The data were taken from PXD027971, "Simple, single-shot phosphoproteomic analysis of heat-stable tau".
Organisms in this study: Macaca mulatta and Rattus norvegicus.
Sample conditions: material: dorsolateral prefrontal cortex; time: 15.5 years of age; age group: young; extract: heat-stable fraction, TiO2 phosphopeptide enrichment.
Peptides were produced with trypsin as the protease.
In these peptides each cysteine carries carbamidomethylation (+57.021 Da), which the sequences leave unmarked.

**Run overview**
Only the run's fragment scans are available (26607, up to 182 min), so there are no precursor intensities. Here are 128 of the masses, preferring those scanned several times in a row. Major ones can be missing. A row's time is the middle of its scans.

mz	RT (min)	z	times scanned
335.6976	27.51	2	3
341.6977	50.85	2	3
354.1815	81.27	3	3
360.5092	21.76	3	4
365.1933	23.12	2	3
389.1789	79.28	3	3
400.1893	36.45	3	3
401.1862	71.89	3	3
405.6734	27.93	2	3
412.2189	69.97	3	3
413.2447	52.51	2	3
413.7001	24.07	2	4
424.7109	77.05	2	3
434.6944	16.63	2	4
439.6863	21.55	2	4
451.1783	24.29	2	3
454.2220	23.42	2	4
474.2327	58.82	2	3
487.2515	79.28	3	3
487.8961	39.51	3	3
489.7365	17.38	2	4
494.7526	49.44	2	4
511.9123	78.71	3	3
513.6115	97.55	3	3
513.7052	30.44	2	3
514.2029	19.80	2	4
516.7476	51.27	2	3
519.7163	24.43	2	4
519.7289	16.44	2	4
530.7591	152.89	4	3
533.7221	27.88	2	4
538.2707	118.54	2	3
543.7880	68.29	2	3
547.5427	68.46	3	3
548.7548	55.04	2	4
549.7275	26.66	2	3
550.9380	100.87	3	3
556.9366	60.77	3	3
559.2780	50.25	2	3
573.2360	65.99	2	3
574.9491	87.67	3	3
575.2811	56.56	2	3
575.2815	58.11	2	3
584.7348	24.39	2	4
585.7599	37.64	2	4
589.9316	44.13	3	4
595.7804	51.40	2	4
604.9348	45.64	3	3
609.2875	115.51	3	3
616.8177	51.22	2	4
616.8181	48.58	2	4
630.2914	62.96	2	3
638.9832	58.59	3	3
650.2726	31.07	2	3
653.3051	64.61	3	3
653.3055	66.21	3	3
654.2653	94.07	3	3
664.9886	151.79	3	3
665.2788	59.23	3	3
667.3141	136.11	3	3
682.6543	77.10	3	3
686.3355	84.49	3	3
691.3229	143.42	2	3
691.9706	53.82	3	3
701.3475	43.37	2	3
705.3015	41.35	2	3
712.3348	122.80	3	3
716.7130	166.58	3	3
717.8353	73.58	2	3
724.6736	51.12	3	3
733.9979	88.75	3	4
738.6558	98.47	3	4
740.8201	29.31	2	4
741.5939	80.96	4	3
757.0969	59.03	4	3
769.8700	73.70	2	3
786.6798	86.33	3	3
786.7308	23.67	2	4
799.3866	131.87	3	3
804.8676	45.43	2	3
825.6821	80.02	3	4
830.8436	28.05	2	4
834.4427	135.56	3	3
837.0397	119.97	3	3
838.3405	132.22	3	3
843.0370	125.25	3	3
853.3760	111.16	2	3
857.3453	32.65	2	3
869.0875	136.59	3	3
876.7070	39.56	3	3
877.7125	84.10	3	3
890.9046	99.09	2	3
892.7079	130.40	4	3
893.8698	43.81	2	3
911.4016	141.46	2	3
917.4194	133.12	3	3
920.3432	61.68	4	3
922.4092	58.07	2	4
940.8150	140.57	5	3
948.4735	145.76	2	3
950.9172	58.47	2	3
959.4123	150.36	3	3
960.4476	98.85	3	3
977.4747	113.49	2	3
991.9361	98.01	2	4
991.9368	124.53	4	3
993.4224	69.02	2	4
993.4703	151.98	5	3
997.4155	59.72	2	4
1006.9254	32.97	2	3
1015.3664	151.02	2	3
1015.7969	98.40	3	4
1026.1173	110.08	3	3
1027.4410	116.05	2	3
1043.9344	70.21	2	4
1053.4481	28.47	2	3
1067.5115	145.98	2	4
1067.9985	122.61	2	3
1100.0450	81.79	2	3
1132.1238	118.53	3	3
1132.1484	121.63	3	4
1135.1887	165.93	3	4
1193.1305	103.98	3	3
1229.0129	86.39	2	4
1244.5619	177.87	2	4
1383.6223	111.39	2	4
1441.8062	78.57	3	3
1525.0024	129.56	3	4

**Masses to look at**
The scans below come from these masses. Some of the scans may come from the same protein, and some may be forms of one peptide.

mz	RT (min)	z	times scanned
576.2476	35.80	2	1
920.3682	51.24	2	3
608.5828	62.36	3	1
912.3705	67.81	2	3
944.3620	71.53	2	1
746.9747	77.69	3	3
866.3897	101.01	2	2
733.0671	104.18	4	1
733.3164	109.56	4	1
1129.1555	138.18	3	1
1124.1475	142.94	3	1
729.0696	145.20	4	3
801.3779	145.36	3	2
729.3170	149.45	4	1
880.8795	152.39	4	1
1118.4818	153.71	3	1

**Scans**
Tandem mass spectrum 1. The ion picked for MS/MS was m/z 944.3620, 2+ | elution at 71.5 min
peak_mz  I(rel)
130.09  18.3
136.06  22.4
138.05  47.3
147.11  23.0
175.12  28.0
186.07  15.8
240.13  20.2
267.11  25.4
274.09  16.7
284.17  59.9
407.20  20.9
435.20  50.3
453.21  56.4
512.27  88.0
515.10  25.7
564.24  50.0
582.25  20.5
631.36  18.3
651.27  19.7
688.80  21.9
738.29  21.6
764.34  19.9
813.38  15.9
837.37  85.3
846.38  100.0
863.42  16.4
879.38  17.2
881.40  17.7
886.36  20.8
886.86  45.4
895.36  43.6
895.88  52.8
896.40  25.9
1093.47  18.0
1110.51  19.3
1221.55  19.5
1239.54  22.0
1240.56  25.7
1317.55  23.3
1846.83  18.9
Ion assignments:
- y1 +K, 147.11
- y2 +H, 284.17
- y4 +PM, 512.27
- b4, 453.21
- b5 +E, 582.25
- y1-NH3, 130.09
- y7-H3PO4, 813.38
- b4-H2O, 435.20
- b5-H2O, 564.24
- b6-H3PO4, 651.27
- b8-H3PO4, 879.38
- parent-H3PO4++, 895.36
First choice: ESVHES(ph)IDTMS(ph)PMHK
Certainty: moderate, 75%
Other contenders: ESVHES(ph)IDT(ph)MSPMHK - very weak, 10%
Same sequence; the site is what is uncertain.

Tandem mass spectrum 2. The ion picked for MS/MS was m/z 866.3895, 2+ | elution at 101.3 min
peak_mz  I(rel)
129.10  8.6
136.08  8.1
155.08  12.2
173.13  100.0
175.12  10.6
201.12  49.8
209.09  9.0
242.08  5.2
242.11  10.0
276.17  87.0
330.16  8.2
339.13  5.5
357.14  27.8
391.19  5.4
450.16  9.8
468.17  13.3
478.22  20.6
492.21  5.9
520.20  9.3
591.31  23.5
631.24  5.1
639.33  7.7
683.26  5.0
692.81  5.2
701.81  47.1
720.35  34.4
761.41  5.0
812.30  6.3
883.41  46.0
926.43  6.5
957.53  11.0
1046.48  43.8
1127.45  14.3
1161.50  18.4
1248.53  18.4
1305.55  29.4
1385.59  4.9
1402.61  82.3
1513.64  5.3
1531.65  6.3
Ion assignments:
- y1 +R, 175.12
- y2 +T, 276.17
- y3 +D, 391.19
- y4 +S, 478.22
- y5 +L, 591.31
- y6 +E, 720.35
- y7 +Y, 883.41
- y8 +Y, 1046.48
- y9 +D, 1161.50
- y10 +S, 1248.53
- y11 +G, 1305.55
- y12 +P, 1402.61
- y12++, 701.81
- y13 +E, 1531.65
- b2 +SI, 201.12
- b3 +E, 330.16
- y12-H2O++, 692.81
- y13-H2O, 1513.64
- a2, 173.13
- internal PG, 155.08
- internal PGS, 242.11
- internal PGSD, 357.14
- internal PGSDY, 520.20
- internal PGSDYY, 683.26
- imm Y, 136.08
First choice: SIEPGSDYYELSDTR
Certainty: very strong, 99%
Other contenders: nothing close

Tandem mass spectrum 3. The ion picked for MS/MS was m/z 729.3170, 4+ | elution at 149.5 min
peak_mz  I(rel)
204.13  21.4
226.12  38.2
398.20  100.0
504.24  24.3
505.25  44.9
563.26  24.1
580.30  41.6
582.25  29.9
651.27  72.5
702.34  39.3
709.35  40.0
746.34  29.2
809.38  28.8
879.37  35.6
Ion assignments:
- y2 +GK, 204.13
- y5 +FQT, 580.30
- y6 +E, 709.35
- y9++ +GDK, 505.25
- y14++, 809.38
- b5, 582.25
- b6-H3PO4, 651.27
- b8-H3PO4, 879.37
First choice: ESVHES(ph)IDTMSPMHKN(deam)GDKEFQTGK via the M+1 peak
Certainty: strong, 85%
Other contenders: none of these - very weak, 15%

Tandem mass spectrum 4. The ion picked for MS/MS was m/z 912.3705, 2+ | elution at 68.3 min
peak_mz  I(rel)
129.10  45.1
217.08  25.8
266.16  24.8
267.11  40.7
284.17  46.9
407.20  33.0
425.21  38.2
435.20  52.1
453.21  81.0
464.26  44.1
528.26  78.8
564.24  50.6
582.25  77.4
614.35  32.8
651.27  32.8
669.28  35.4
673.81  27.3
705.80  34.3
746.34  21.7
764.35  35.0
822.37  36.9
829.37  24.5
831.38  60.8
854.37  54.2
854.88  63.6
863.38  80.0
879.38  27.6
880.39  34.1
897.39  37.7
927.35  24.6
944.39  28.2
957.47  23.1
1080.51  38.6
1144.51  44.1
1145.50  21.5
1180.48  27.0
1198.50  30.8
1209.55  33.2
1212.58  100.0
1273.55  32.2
Ion assignments:
- y2 +HK, 284.17
- y4 +PM(ox), 528.26
- y7 +TMS(ph), 927.35
- b2 +ES, 217.08
- b4 +VH, 453.21
- b5 +E, 582.25
- b6 +S, 669.28
- b8 +ID, 897.39
- y1-H2O, 129.10
- y2-H2O, 266.16
- y4-CH4SO, 464.26
- y7-H3PO4, 829.37
- y8-H3PO4, 944.39
- y10-H3PO4, 1144.51
- y11-H3PO4, 1273.55
- y12-H3PO4++, 705.80
- b4-H2O, 435.20
- b5-H2O, 564.24
- b6-H2O, 651.27
- b7-H2O, 764.35
- b8-H2O, 879.38
- b11-H3PO4, 1198.50
- a4, 425.21
- parent-H3PO4++, 863.38
- internal HE, 267.11
First choice: ESVHESIDTMS(ph)PM(ox)HK
Certainty: strong, 85%
Other contenders: ESVHESIDT(ph)MSPM(ox)HK - very weak, 10%
Same sequence; the site is what is uncertain.

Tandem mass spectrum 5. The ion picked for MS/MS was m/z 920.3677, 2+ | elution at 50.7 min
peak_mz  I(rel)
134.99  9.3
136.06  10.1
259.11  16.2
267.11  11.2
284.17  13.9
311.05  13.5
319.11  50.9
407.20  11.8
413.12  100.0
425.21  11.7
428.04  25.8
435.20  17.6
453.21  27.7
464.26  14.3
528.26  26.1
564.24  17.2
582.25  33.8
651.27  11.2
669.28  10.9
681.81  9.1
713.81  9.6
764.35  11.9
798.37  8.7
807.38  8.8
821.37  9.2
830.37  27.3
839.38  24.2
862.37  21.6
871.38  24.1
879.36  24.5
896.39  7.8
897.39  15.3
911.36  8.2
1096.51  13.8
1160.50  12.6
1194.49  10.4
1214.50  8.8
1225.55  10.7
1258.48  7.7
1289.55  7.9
Against scan 4, the neutral mass is about 15.99 Da heavier. The peaks in common include scan 4's b4, b5, b6, b8, y2 and y4.
Ion assignments:
- y2 +HK, 284.17
- y4 +PM(ox), 528.26
- y10, 1258.48
- b4, 453.21
- b5 +E, 582.25
- b6 +S, 669.28
- b8 +ID, 897.39
- y4-CH4SO, 464.26
- y10-H3PO4, 1160.50
- y10-CH4SO, 1194.49
- y11-H3PO4, 1289.55
- y12-H3PO4++, 713.81
- b4-H2O, 435.20
- b5-H2O, 564.24
- b6-H2O, 651.27
- b7-H2O, 764.35
- b11-H3PO4, 1214.50
- a4, 425.21
- parent-H3PO4++, 871.38
- parent-H2O++, 911.36
First choice: ESVHESIDTM(ox)S(ph)PM(ox)HK
Certainty: very strong, 98%
Other contenders: nothing close

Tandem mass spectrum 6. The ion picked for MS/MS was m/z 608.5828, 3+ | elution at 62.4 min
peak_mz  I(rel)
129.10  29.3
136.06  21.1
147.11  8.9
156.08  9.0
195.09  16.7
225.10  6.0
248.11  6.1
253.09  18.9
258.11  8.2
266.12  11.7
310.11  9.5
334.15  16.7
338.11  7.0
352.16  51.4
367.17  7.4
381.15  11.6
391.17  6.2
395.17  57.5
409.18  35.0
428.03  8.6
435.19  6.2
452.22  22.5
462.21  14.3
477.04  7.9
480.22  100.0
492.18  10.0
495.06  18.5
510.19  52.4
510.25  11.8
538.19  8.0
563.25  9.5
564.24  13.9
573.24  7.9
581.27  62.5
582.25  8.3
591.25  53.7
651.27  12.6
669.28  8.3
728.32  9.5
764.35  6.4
Ion assignments:
- y1 +K, 147.11
- b5, 582.25
- b6 +S, 669.28
- y1-H2O, 129.10
- y4-H2O, 510.25
- y6-H3PO4, 728.32
- b4-H2O, 435.19
- b5-H2O, 564.24
- b6-H2O, 651.27
- b7-H2O, 764.35
First choice: ESVHESIDTMS(ph)PM(ox)HK
Certainty: strong, 85%
Other contenders: none of these - very weak, 15%

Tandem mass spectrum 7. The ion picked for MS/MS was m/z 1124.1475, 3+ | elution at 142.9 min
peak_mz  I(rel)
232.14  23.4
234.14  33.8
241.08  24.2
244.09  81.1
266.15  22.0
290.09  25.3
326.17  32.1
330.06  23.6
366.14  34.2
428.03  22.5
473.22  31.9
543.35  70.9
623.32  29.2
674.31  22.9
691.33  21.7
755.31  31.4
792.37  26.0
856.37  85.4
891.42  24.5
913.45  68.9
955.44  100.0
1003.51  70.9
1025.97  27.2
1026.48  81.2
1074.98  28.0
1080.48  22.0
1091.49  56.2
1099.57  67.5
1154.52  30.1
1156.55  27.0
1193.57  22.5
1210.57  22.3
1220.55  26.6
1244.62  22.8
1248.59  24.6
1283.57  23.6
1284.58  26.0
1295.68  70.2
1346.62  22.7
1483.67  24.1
Ion assignments:
- y2 +SK, 234.14
- y7, 755.31
- y8 +T, 856.37
- y9 +V, 955.44
- y10 +A, 1026.48
- y11 +Q, 1154.52
- y12 +E, 1283.57
- y14 +SL, 1483.67
- b2 +DQ, 244.09
- y7-CH4SO, 691.33
- y8-CH4SO, 792.37
- y12 iso1, 1284.58
First choice: DQEPTTDMSKQDS(ph)FPVSLEQAVTDSAM(ox)TSK via the M+1 peak
Certainty: very weak, 30%
Other contenders: DQEPT(ph)TDMSKQDSFPVSLEQAVTDSAM(ox)TSK via the M+1 peak - very weak, 20%; DQEPTTDMS(ph)KQDSFPVSLEQAVTDSAM(ox)TSK via the M+1 peak - very weak, 20%; DQEPTT(ph)DMSKQDSFPVSLEQAVTDSAM(ox)TSK via the M+1 peak - very weak, 10%; none of these - very weak, 20%
Same sequence; the site is what is uncertain.

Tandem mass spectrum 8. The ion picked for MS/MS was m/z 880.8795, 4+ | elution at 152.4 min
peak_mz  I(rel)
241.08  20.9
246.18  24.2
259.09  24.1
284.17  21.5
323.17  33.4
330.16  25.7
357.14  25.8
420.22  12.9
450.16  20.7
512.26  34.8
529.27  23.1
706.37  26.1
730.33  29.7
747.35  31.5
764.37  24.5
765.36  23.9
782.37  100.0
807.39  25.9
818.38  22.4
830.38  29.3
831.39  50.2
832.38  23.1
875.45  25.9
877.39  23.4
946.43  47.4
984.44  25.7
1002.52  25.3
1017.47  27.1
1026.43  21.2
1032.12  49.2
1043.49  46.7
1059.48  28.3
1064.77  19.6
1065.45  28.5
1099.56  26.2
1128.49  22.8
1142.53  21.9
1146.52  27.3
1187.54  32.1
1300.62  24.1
Ion assignments:
- y2 +HK, 284.17
- y4 +PM, 512.26
- y6 +MS, 730.33
- y7 +T, 831.39
- y9 +ID, 1059.48
- y10 +S, 1146.52
- b3 +SIE, 330.16
- y10-H2O, 1128.49
- y13-H2O++, 747.35
- y17-NH3++, 984.44
First choice: SIEPGS(ph)DYYELSDTRESVHESIDTMSPMHK
Certainty: very weak, 25%
Other contenders: SIEPGSDYYELS(ph)DTRESVHESIDTMSPMHK - very weak, 25%; SIEPGSDYYELSDTRES(ph)VHESIDTMSPMHK - very weak, 15%; SIEPGSDYYELSDT(ph)RESVHESIDTMSPMHK - very weak, 5%; none of these - very weak, 30%
Same sequence; the site is what is uncertain.

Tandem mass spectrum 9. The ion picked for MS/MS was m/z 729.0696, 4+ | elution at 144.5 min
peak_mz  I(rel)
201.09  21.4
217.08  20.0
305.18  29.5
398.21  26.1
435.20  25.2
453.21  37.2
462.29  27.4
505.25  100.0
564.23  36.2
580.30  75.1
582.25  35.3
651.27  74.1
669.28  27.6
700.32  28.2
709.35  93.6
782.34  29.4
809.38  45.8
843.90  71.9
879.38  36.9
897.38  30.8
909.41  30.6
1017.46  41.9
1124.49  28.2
Relative to scan 5, the neutral mass is about 1073.53 Da heavier. The peaks in common include scan 5's b4, b5, b6 and b8.
Ion assignments:
- y3 +TGK, 305.18
- y5 +FQ, 580.30
- y6 +E, 709.35
- y9++ +GDK, 505.25
- y14++, 809.38
- b2 +ES, 217.08
- b4 +VH, 453.21
- b5 +E, 582.25
- b6 +S, 669.28
- b8 +ID, 897.38
- y15-H2O++, 843.90
- y16-H2O++, 909.41
- b4-H2O, 435.20
- b5-H2O, 564.23
- b6-H2O, 651.27
- b8-H2O, 879.38
First choice: ESVHESIDT(ph)MSPMHKN(deam)GDKEFQTGK
Certainty: moderate, 80%
Other contenders: ESVHESIDTMS(ph)PMHKNGDKEFQTGK via the M+1 peak - very weak, 10%

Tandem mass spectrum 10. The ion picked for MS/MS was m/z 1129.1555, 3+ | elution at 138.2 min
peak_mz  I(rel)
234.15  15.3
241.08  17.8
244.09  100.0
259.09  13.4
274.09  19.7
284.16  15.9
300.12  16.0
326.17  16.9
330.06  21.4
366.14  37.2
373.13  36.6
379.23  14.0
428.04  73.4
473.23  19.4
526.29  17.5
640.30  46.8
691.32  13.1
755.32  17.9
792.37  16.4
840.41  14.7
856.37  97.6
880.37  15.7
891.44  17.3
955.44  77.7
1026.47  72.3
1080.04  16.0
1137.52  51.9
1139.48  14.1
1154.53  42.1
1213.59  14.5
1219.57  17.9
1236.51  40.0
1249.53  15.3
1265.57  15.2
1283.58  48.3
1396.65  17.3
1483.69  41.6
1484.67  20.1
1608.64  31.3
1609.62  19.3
Ion assignments:
- y2 +SK, 234.15
- y6, 640.30
- y7 +D, 755.32
- y8 +T, 856.37
- y9 +V, 955.44
- y10 +A, 1026.47
- y11 +Q, 1154.53
- y12 +E, 1283.58
- y13 +L, 1396.65
- y14 +S, 1483.69
- y16++ +PV, 840.41
- b2 +DQ, 244.09
- b3 +E, 373.13
- y7-CH4SO, 691.32
- y9-CH4SO, 891.44
- y12-CH4SO, 1219.57
- y12-H2O, 1265.57
- b14-H3PO4, 1608.64
- internal PVS, 284.16
- internal PVSLE, 526.29
First choice: DQEPTTDM(ox)S(ph)KQDSFPVSLEQAVTDSAM(ox)TSK
Certainty: very weak, 30%
Other contenders: DQEPTTDM(ox)SKQDS(ph)FPVSLEQAVTDSAM(ox)TSK - very weak, 30%; DQEPTT(ph)DM(ox)SKQDSFPVSLEQAVTDSAM(ox)TSK - very weak, 15%; DQEPT(ph)TDM(ox)SKQDSFPVSLEQAVTDSAM(ox)TSK - very weak, 15%
Same sequence; the site is what is uncertain.

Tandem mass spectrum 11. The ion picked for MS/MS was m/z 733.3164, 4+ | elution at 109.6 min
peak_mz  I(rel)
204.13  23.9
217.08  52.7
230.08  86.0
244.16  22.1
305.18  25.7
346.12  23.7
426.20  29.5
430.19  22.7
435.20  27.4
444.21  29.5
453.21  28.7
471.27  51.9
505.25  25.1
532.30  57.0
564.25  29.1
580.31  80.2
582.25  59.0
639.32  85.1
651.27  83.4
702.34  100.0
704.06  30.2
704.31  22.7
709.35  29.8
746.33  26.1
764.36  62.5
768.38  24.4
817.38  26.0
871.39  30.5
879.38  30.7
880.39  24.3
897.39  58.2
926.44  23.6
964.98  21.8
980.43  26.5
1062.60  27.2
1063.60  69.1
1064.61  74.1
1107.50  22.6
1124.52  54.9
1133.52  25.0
Ion assignments:
- y2 +GK, 204.13
- y3 +T, 305.18
- y5 +FQ, 580.31
- y6 +E, 709.35
- y9++ +GDK, 505.25
- y10 +N(deam), 1124.52
- y14++, 817.38
- b2 +ES, 217.08
- b4 +VH, 453.21
- b5 +E, 582.25
- b8 +SID, 897.39
- y10-NH3, 1107.50
- b4-H2O, 435.20
- b6-H2O, 651.27
- b7-H2O, 764.36
- b8-H2O, 879.38
- b9-H3PO4, 980.43
- internal GDKE, 430.19
First choice: ESVHESIDT(ph)MSPM(ox)HKN(deam)GDKEFQTGK via the M+1 peak
Certainty: strong, 90%
Other contenders: nothing close

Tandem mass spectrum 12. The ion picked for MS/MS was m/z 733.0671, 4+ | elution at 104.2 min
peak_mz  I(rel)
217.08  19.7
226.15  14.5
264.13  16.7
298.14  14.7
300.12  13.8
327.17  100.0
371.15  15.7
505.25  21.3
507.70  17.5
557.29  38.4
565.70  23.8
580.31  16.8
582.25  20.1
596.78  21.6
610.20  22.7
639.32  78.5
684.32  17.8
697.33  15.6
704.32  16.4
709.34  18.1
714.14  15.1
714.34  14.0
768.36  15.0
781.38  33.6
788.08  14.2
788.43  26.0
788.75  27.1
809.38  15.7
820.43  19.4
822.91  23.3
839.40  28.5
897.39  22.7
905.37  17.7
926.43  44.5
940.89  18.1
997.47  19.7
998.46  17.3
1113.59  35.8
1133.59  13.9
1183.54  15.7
Ion assignments:
- y5, 580.31
- y6 +E, 709.34
- y9++ +GDK, 505.25
- y13++, 768.36
- b2 +ES, 217.08
- b5 +VHE, 582.25
- b8 +SID, 897.39
- b3-H2O, 298.14
First choice: ESVHESIDTMS(ph)PM(ox)HKNGDKEFQTGK via the M+1 peak
Certainty: weak, 40%
Other contenders: ESVHESIDTMS(ph)PM(ox)HKN(deam)GDKEFQTGK - very weak, 20%; ESVHESIDTM(ox)S(ph)PMHKNGDKEFQTGK via the M+1 peak - very weak, 15%; ESVHESIDT(ph)MSPM(ox)HKNGDKEFQTGK via the M+1 peak - very weak, 5%; none of these - very weak, 20%

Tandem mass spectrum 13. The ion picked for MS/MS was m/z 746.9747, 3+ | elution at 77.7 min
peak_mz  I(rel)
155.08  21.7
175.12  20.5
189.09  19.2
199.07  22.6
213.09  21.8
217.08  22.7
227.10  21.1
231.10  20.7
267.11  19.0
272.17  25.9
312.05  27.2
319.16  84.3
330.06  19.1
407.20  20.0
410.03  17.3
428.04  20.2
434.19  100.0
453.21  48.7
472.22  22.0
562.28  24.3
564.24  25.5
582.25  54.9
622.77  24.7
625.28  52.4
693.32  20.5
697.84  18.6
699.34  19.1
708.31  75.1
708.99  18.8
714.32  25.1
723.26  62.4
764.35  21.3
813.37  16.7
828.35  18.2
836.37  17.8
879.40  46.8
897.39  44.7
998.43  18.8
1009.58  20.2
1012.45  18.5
Against scan 5, the neutral mass is about 399.18 Da heavier. The peaks in common include that scan's b4, b5 and b8.
Ion assignments:
- y3 +GDK, 319.16
- y4 +N(deam), 434.19
- y5 +K, 562.28
- y6 +H, 699.34
- b2 +ES, 217.08
- b4 +VH, 453.21
- b5 +E, 582.25
- b8 +SID, 897.39
- b9 +T, 998.43
- y11-H3PO4++, 622.77
- b2-H2O, 199.07
- b5-H2O, 564.24
- b7-H2O, 764.35
- b8-H2O, 879.40
- a2, 189.09
- parent-H3PO4+++, 714.32
- internal HE, 267.11
First choice: ESVHESIDTM(ox)S(ph)PMHKN(deam)GDK
Certainty: weak, 50%
Other contenders: none of these - weak, 50%

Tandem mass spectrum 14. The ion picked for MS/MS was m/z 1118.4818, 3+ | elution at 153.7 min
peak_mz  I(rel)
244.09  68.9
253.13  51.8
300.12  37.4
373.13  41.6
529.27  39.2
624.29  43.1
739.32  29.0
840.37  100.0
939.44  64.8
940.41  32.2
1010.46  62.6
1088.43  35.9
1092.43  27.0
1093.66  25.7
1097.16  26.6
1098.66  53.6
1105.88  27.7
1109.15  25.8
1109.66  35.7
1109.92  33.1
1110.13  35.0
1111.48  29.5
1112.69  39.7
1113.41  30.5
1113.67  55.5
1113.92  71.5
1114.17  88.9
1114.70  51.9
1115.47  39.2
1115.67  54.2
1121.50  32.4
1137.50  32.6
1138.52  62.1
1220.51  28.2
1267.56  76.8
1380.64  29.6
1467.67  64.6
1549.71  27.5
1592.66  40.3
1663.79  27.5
Ion assignments:
- y6, 624.29
- y7 +D, 739.32
- y8 +T, 840.37
- y9 +V, 939.44
- y10 +A, 1010.46
- y11 +Q, 1138.52
- y12 +E, 1267.56
- y13 +L, 1380.64
- y14 +S, 1467.67
- y16 +PV, 1663.79
- b2 +DQ, 244.09
- b3 +E, 373.13
- y11-NH3, 1121.50
- y15-NH3, 1549.71
- b10-H3PO4, 1115.47
- b14-H3PO4, 1592.66
First choice: DQEPTTDMS(ph)KQDSFPVSLEQAVTDSAMTSK
Certainty: very weak, 30%
Other contenders: DQEPTTDMSKQDS(ph)FPVSLEQAVTDSAMTSK - very weak, 25%; DQEPTT(ph)DMSKQDSFPVSLEQAVTDSAMTSK - very weak, 15%; DQEPT(ph)TDMSKQDSFPVSLEQAVTDSAMTSK - very weak, 15%
Same sequence; the site is what is uncertain.

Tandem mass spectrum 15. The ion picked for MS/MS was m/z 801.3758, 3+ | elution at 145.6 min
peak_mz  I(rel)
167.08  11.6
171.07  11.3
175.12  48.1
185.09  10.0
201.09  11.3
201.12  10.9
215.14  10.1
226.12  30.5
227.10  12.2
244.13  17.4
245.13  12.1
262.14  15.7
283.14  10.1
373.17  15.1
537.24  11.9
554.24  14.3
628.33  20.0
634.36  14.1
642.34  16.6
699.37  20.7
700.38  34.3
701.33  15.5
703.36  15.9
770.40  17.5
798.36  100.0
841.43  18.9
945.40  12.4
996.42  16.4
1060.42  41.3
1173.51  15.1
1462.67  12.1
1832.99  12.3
Ion assignments:
- y2 +DK, 262.14
- y4 +YE, 554.24
- y6 +PF, 798.36
- y7 +M(ox), 945.40
- y8 +D, 1060.42
- y9 +L, 1173.51
- b2 +DK, 244.13
- b6, 642.34
- b7 +G, 699.37
- b8 +A, 770.40
- b9 +A, 841.43
- y3-H2O, 373.17
- b2-H2O, 226.12
- b2-NH3, 227.10
- internal AE, 201.09
- internal PF, 245.13
- internal PFYE, 537.24
First choice: DKIEGVGAATSAELDM(ox)PFYEDK
Certainty: very strong, 99%
Other contenders: nothing close

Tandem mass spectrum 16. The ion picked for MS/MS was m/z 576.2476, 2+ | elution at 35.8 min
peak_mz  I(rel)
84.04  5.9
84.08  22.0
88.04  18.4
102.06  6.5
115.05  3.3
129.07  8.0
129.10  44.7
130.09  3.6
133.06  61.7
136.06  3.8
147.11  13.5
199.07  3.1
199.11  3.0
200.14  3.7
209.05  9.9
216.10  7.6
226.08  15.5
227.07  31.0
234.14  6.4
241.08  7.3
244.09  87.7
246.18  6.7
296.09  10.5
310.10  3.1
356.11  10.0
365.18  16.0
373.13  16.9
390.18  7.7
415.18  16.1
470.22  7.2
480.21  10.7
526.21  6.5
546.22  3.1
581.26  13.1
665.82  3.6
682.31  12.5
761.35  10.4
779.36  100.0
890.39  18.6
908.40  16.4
Ion assignments:
- y1 +K, 147.11
- y2 +S, 234.14
- y3 +M, 365.18
- y4 +D, 480.21
- y5 +T, 581.26
- y6 +T, 682.31
- y7 +P, 779.36
- y7++, 390.18
- y8 +E, 908.40
- b2 +DQ, 244.09
- b3 +E, 373.13
- y1-H2O, 129.10
- y1-NH3, 130.09
- y7-H2O, 761.35
- y8-H2O, 890.39
- b2-H2O, 226.08
- b2-NH3, 227.07
- b3-NH3, 356.11
- a1, 88.04
- a2, 216.10
- internal PT, 199.11
- internal PTTD, 415.18
- internal PTTDM, 546.22
- imm E-H2O, 84.04
- imm K-NH3, 84.08
- imm E, 102.06
First choice: DQEPTTDMSK
Certainty: very strong, 99%
Other contenders: nothing close

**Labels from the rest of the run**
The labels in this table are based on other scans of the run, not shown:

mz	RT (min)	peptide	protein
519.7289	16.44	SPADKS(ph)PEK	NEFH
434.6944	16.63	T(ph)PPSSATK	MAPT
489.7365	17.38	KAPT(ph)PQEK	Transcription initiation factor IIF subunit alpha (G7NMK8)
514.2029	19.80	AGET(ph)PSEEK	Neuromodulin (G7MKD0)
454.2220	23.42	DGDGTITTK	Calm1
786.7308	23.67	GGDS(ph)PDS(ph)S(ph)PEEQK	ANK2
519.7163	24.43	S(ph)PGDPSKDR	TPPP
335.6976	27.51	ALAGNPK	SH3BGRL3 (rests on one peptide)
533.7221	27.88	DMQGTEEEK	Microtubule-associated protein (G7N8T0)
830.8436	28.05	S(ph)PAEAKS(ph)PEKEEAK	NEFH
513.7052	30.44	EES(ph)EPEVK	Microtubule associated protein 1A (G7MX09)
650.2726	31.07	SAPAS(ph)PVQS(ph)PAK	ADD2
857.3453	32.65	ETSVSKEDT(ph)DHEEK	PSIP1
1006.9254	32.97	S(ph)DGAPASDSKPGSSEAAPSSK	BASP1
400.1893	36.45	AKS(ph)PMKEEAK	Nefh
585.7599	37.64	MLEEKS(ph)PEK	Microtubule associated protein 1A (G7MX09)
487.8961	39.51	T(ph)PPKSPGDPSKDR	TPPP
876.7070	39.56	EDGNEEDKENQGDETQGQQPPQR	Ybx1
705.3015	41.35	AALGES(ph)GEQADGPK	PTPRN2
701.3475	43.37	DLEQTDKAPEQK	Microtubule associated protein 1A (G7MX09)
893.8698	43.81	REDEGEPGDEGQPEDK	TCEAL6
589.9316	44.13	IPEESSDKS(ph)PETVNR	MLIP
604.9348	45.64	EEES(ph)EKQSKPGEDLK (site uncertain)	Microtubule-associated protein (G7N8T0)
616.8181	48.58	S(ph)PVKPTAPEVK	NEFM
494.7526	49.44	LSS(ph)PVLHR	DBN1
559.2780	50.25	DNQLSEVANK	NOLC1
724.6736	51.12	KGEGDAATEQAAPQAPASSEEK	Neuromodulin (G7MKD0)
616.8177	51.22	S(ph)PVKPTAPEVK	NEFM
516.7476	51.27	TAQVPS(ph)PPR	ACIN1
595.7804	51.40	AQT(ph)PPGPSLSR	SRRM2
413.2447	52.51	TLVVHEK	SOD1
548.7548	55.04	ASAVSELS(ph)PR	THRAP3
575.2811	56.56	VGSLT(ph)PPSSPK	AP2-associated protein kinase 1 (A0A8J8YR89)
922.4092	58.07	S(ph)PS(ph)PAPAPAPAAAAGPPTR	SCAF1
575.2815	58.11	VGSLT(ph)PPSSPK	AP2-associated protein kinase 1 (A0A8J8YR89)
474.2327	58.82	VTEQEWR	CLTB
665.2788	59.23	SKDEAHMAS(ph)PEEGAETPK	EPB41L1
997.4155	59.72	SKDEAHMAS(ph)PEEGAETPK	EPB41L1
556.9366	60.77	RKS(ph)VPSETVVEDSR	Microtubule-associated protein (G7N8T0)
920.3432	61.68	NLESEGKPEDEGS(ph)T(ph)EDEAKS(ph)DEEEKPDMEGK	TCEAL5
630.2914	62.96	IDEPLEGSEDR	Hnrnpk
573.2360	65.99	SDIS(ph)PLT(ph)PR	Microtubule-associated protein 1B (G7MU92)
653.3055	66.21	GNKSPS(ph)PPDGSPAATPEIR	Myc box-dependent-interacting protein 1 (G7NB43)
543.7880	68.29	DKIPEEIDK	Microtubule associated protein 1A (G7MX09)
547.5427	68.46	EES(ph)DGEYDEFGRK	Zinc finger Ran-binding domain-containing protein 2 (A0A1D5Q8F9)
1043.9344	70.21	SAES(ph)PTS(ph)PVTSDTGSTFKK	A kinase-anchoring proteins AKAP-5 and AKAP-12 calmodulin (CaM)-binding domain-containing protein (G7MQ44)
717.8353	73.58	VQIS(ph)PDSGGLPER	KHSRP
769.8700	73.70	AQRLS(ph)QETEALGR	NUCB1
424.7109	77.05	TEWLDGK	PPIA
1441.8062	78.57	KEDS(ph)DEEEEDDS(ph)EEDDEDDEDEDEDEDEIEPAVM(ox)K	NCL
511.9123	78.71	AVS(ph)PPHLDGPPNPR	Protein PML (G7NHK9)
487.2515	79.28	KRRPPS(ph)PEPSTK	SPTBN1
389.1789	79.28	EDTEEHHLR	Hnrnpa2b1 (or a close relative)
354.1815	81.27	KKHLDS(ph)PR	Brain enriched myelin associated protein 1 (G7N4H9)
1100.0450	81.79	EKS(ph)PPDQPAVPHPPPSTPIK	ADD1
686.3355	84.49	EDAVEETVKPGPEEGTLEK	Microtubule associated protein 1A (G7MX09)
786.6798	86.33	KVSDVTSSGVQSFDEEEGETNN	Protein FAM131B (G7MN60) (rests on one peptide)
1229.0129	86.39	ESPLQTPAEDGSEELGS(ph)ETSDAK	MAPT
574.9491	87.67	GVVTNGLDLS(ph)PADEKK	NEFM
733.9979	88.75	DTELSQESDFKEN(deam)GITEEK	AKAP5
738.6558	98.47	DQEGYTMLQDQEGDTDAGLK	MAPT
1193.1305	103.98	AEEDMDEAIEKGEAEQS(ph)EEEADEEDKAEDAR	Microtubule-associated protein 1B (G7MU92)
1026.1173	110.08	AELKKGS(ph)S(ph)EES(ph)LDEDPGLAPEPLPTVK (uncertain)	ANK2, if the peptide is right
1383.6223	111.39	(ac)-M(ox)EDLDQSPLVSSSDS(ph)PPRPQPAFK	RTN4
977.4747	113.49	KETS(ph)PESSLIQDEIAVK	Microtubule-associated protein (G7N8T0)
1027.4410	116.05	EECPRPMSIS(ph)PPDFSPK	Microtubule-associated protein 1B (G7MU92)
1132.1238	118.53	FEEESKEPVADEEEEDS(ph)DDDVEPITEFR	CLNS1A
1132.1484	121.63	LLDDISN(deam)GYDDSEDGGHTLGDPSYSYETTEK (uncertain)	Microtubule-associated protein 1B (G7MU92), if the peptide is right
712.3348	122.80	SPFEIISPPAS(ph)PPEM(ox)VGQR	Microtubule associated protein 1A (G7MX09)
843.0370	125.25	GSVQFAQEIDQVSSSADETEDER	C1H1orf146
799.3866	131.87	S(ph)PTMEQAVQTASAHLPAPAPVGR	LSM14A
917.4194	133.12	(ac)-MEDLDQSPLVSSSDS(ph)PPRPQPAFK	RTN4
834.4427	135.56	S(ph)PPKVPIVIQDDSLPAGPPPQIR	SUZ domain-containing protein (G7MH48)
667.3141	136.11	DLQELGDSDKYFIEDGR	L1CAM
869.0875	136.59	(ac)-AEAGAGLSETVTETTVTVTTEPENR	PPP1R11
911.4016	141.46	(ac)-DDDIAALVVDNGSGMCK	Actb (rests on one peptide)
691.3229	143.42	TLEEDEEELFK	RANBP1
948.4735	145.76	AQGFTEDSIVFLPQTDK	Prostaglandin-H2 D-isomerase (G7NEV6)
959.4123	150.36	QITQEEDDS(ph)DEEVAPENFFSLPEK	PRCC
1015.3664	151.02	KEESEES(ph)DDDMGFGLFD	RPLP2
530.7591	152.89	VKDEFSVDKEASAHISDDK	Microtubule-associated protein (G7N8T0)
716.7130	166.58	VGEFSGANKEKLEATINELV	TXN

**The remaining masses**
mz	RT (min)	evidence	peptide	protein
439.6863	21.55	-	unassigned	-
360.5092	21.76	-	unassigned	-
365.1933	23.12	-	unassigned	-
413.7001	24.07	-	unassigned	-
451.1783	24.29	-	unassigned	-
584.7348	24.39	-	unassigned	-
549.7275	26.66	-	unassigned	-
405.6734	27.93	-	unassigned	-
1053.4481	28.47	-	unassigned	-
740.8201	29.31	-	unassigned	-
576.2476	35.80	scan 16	DQEPTTDMSK	Microtubule-associated protein (G7N8T0)
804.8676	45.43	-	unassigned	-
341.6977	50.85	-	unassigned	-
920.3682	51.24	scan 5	ESVHESIDTM(ox)S(ph)PM(ox)HK	Microtubule-associated protein (G7N8T0)
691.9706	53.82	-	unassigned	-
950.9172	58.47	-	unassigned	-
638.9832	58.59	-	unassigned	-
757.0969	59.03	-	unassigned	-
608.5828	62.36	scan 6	ESVHESIDTMS(ph)PM(ox)HK	Microtubule-associated protein (G7N8T0)
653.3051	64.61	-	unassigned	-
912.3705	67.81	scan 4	ESVHESIDTMS(ph)PM(ox)HK (site uncertain)	Microtubule-associated protein (G7N8T0)
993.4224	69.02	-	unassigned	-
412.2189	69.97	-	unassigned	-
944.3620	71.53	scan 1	ESVHES(ph)IDTMS(ph)PMHK (site uncertain)	Microtubule-associated protein (G7N8T0)
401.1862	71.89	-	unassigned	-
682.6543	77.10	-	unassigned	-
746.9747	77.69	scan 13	ESVHESIDTM(ox)S(ph)PMHKN(deam)GDK (uncertain)	Microtubule-associated protein (G7N8T0), if the peptide is right
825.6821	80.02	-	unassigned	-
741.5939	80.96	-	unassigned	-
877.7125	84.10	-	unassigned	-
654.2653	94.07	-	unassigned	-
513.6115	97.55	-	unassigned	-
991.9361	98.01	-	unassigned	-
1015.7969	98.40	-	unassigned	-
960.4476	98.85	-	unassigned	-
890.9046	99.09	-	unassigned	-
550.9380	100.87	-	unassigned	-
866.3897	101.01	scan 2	SIEPGSDYYELSDTR	Microtubule-associated protein (G7N8T0)
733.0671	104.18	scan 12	ESVHESIDTMS(ph)PM(ox)HKNGDKEFQTGK via the M+1 peak (modification uncertain)	Microtubule-associated protein (G7N8T0)
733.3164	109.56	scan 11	ESVHESIDT(ph)MSPM(ox)HKN(deam)GDKEFQTGK via the M+1 peak	Microtubule-associated protein (G7N8T0)
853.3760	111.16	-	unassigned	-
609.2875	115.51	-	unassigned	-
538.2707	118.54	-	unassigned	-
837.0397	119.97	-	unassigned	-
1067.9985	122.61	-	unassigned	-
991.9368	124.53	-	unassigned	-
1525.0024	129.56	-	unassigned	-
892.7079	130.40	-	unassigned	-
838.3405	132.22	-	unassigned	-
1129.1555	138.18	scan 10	DQEPTTDM(ox)S(ph)KQDSFPVSLEQAVTDSAM(ox)TSK (site uncertain)	Microtubule-associated protein (G7N8T0)
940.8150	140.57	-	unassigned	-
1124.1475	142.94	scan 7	DQEPTTDMSKQDS(ph)FPVSLEQAVTDSAM(ox)TSK via the M+1 peak (site uncertain)	Microtubule-associated protein (G7N8T0)
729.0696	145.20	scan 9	ESVHESIDT(ph)MSPMHKN(deam)GDKEFQTGK (modification uncertain)	Microtubule-associated protein (G7N8T0)
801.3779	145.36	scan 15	DKIEGVGAATSAELDM(ox)PFYEDK	Microtubule-associated protein (G7N8T0)
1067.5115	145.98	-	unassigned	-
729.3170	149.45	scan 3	ESVHES(ph)IDTMSPMHKN(deam)GDKEFQTGK via the M+1 peak	Microtubule-associated protein (G7N8T0)
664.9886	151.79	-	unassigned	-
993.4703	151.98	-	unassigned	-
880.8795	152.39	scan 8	SIEPGS(ph)DYYELSDTRESVHESIDTMSPMHK (only a guess)	Microtubule-associated protein (G7N8T0), if the peptide is right
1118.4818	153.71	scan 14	DQEPTTDMS(ph)KQDSFPVSLEQAVTDSAMTSK (site uncertain)	Microtubule-associated protein (G7N8T0)
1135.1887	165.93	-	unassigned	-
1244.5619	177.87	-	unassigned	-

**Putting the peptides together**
- Scans 1, 2, 3, 4, 5, 6, 7, 9, 10, 11, 12, 14, 15 and 16: 6 peptides of Microtubule-associated protein (EGK_04746, G7N8T0). These scans cover residues 486-515, 545-566 and 585-624 of its 1827 residues. Scans 8 and 13 may belong here too.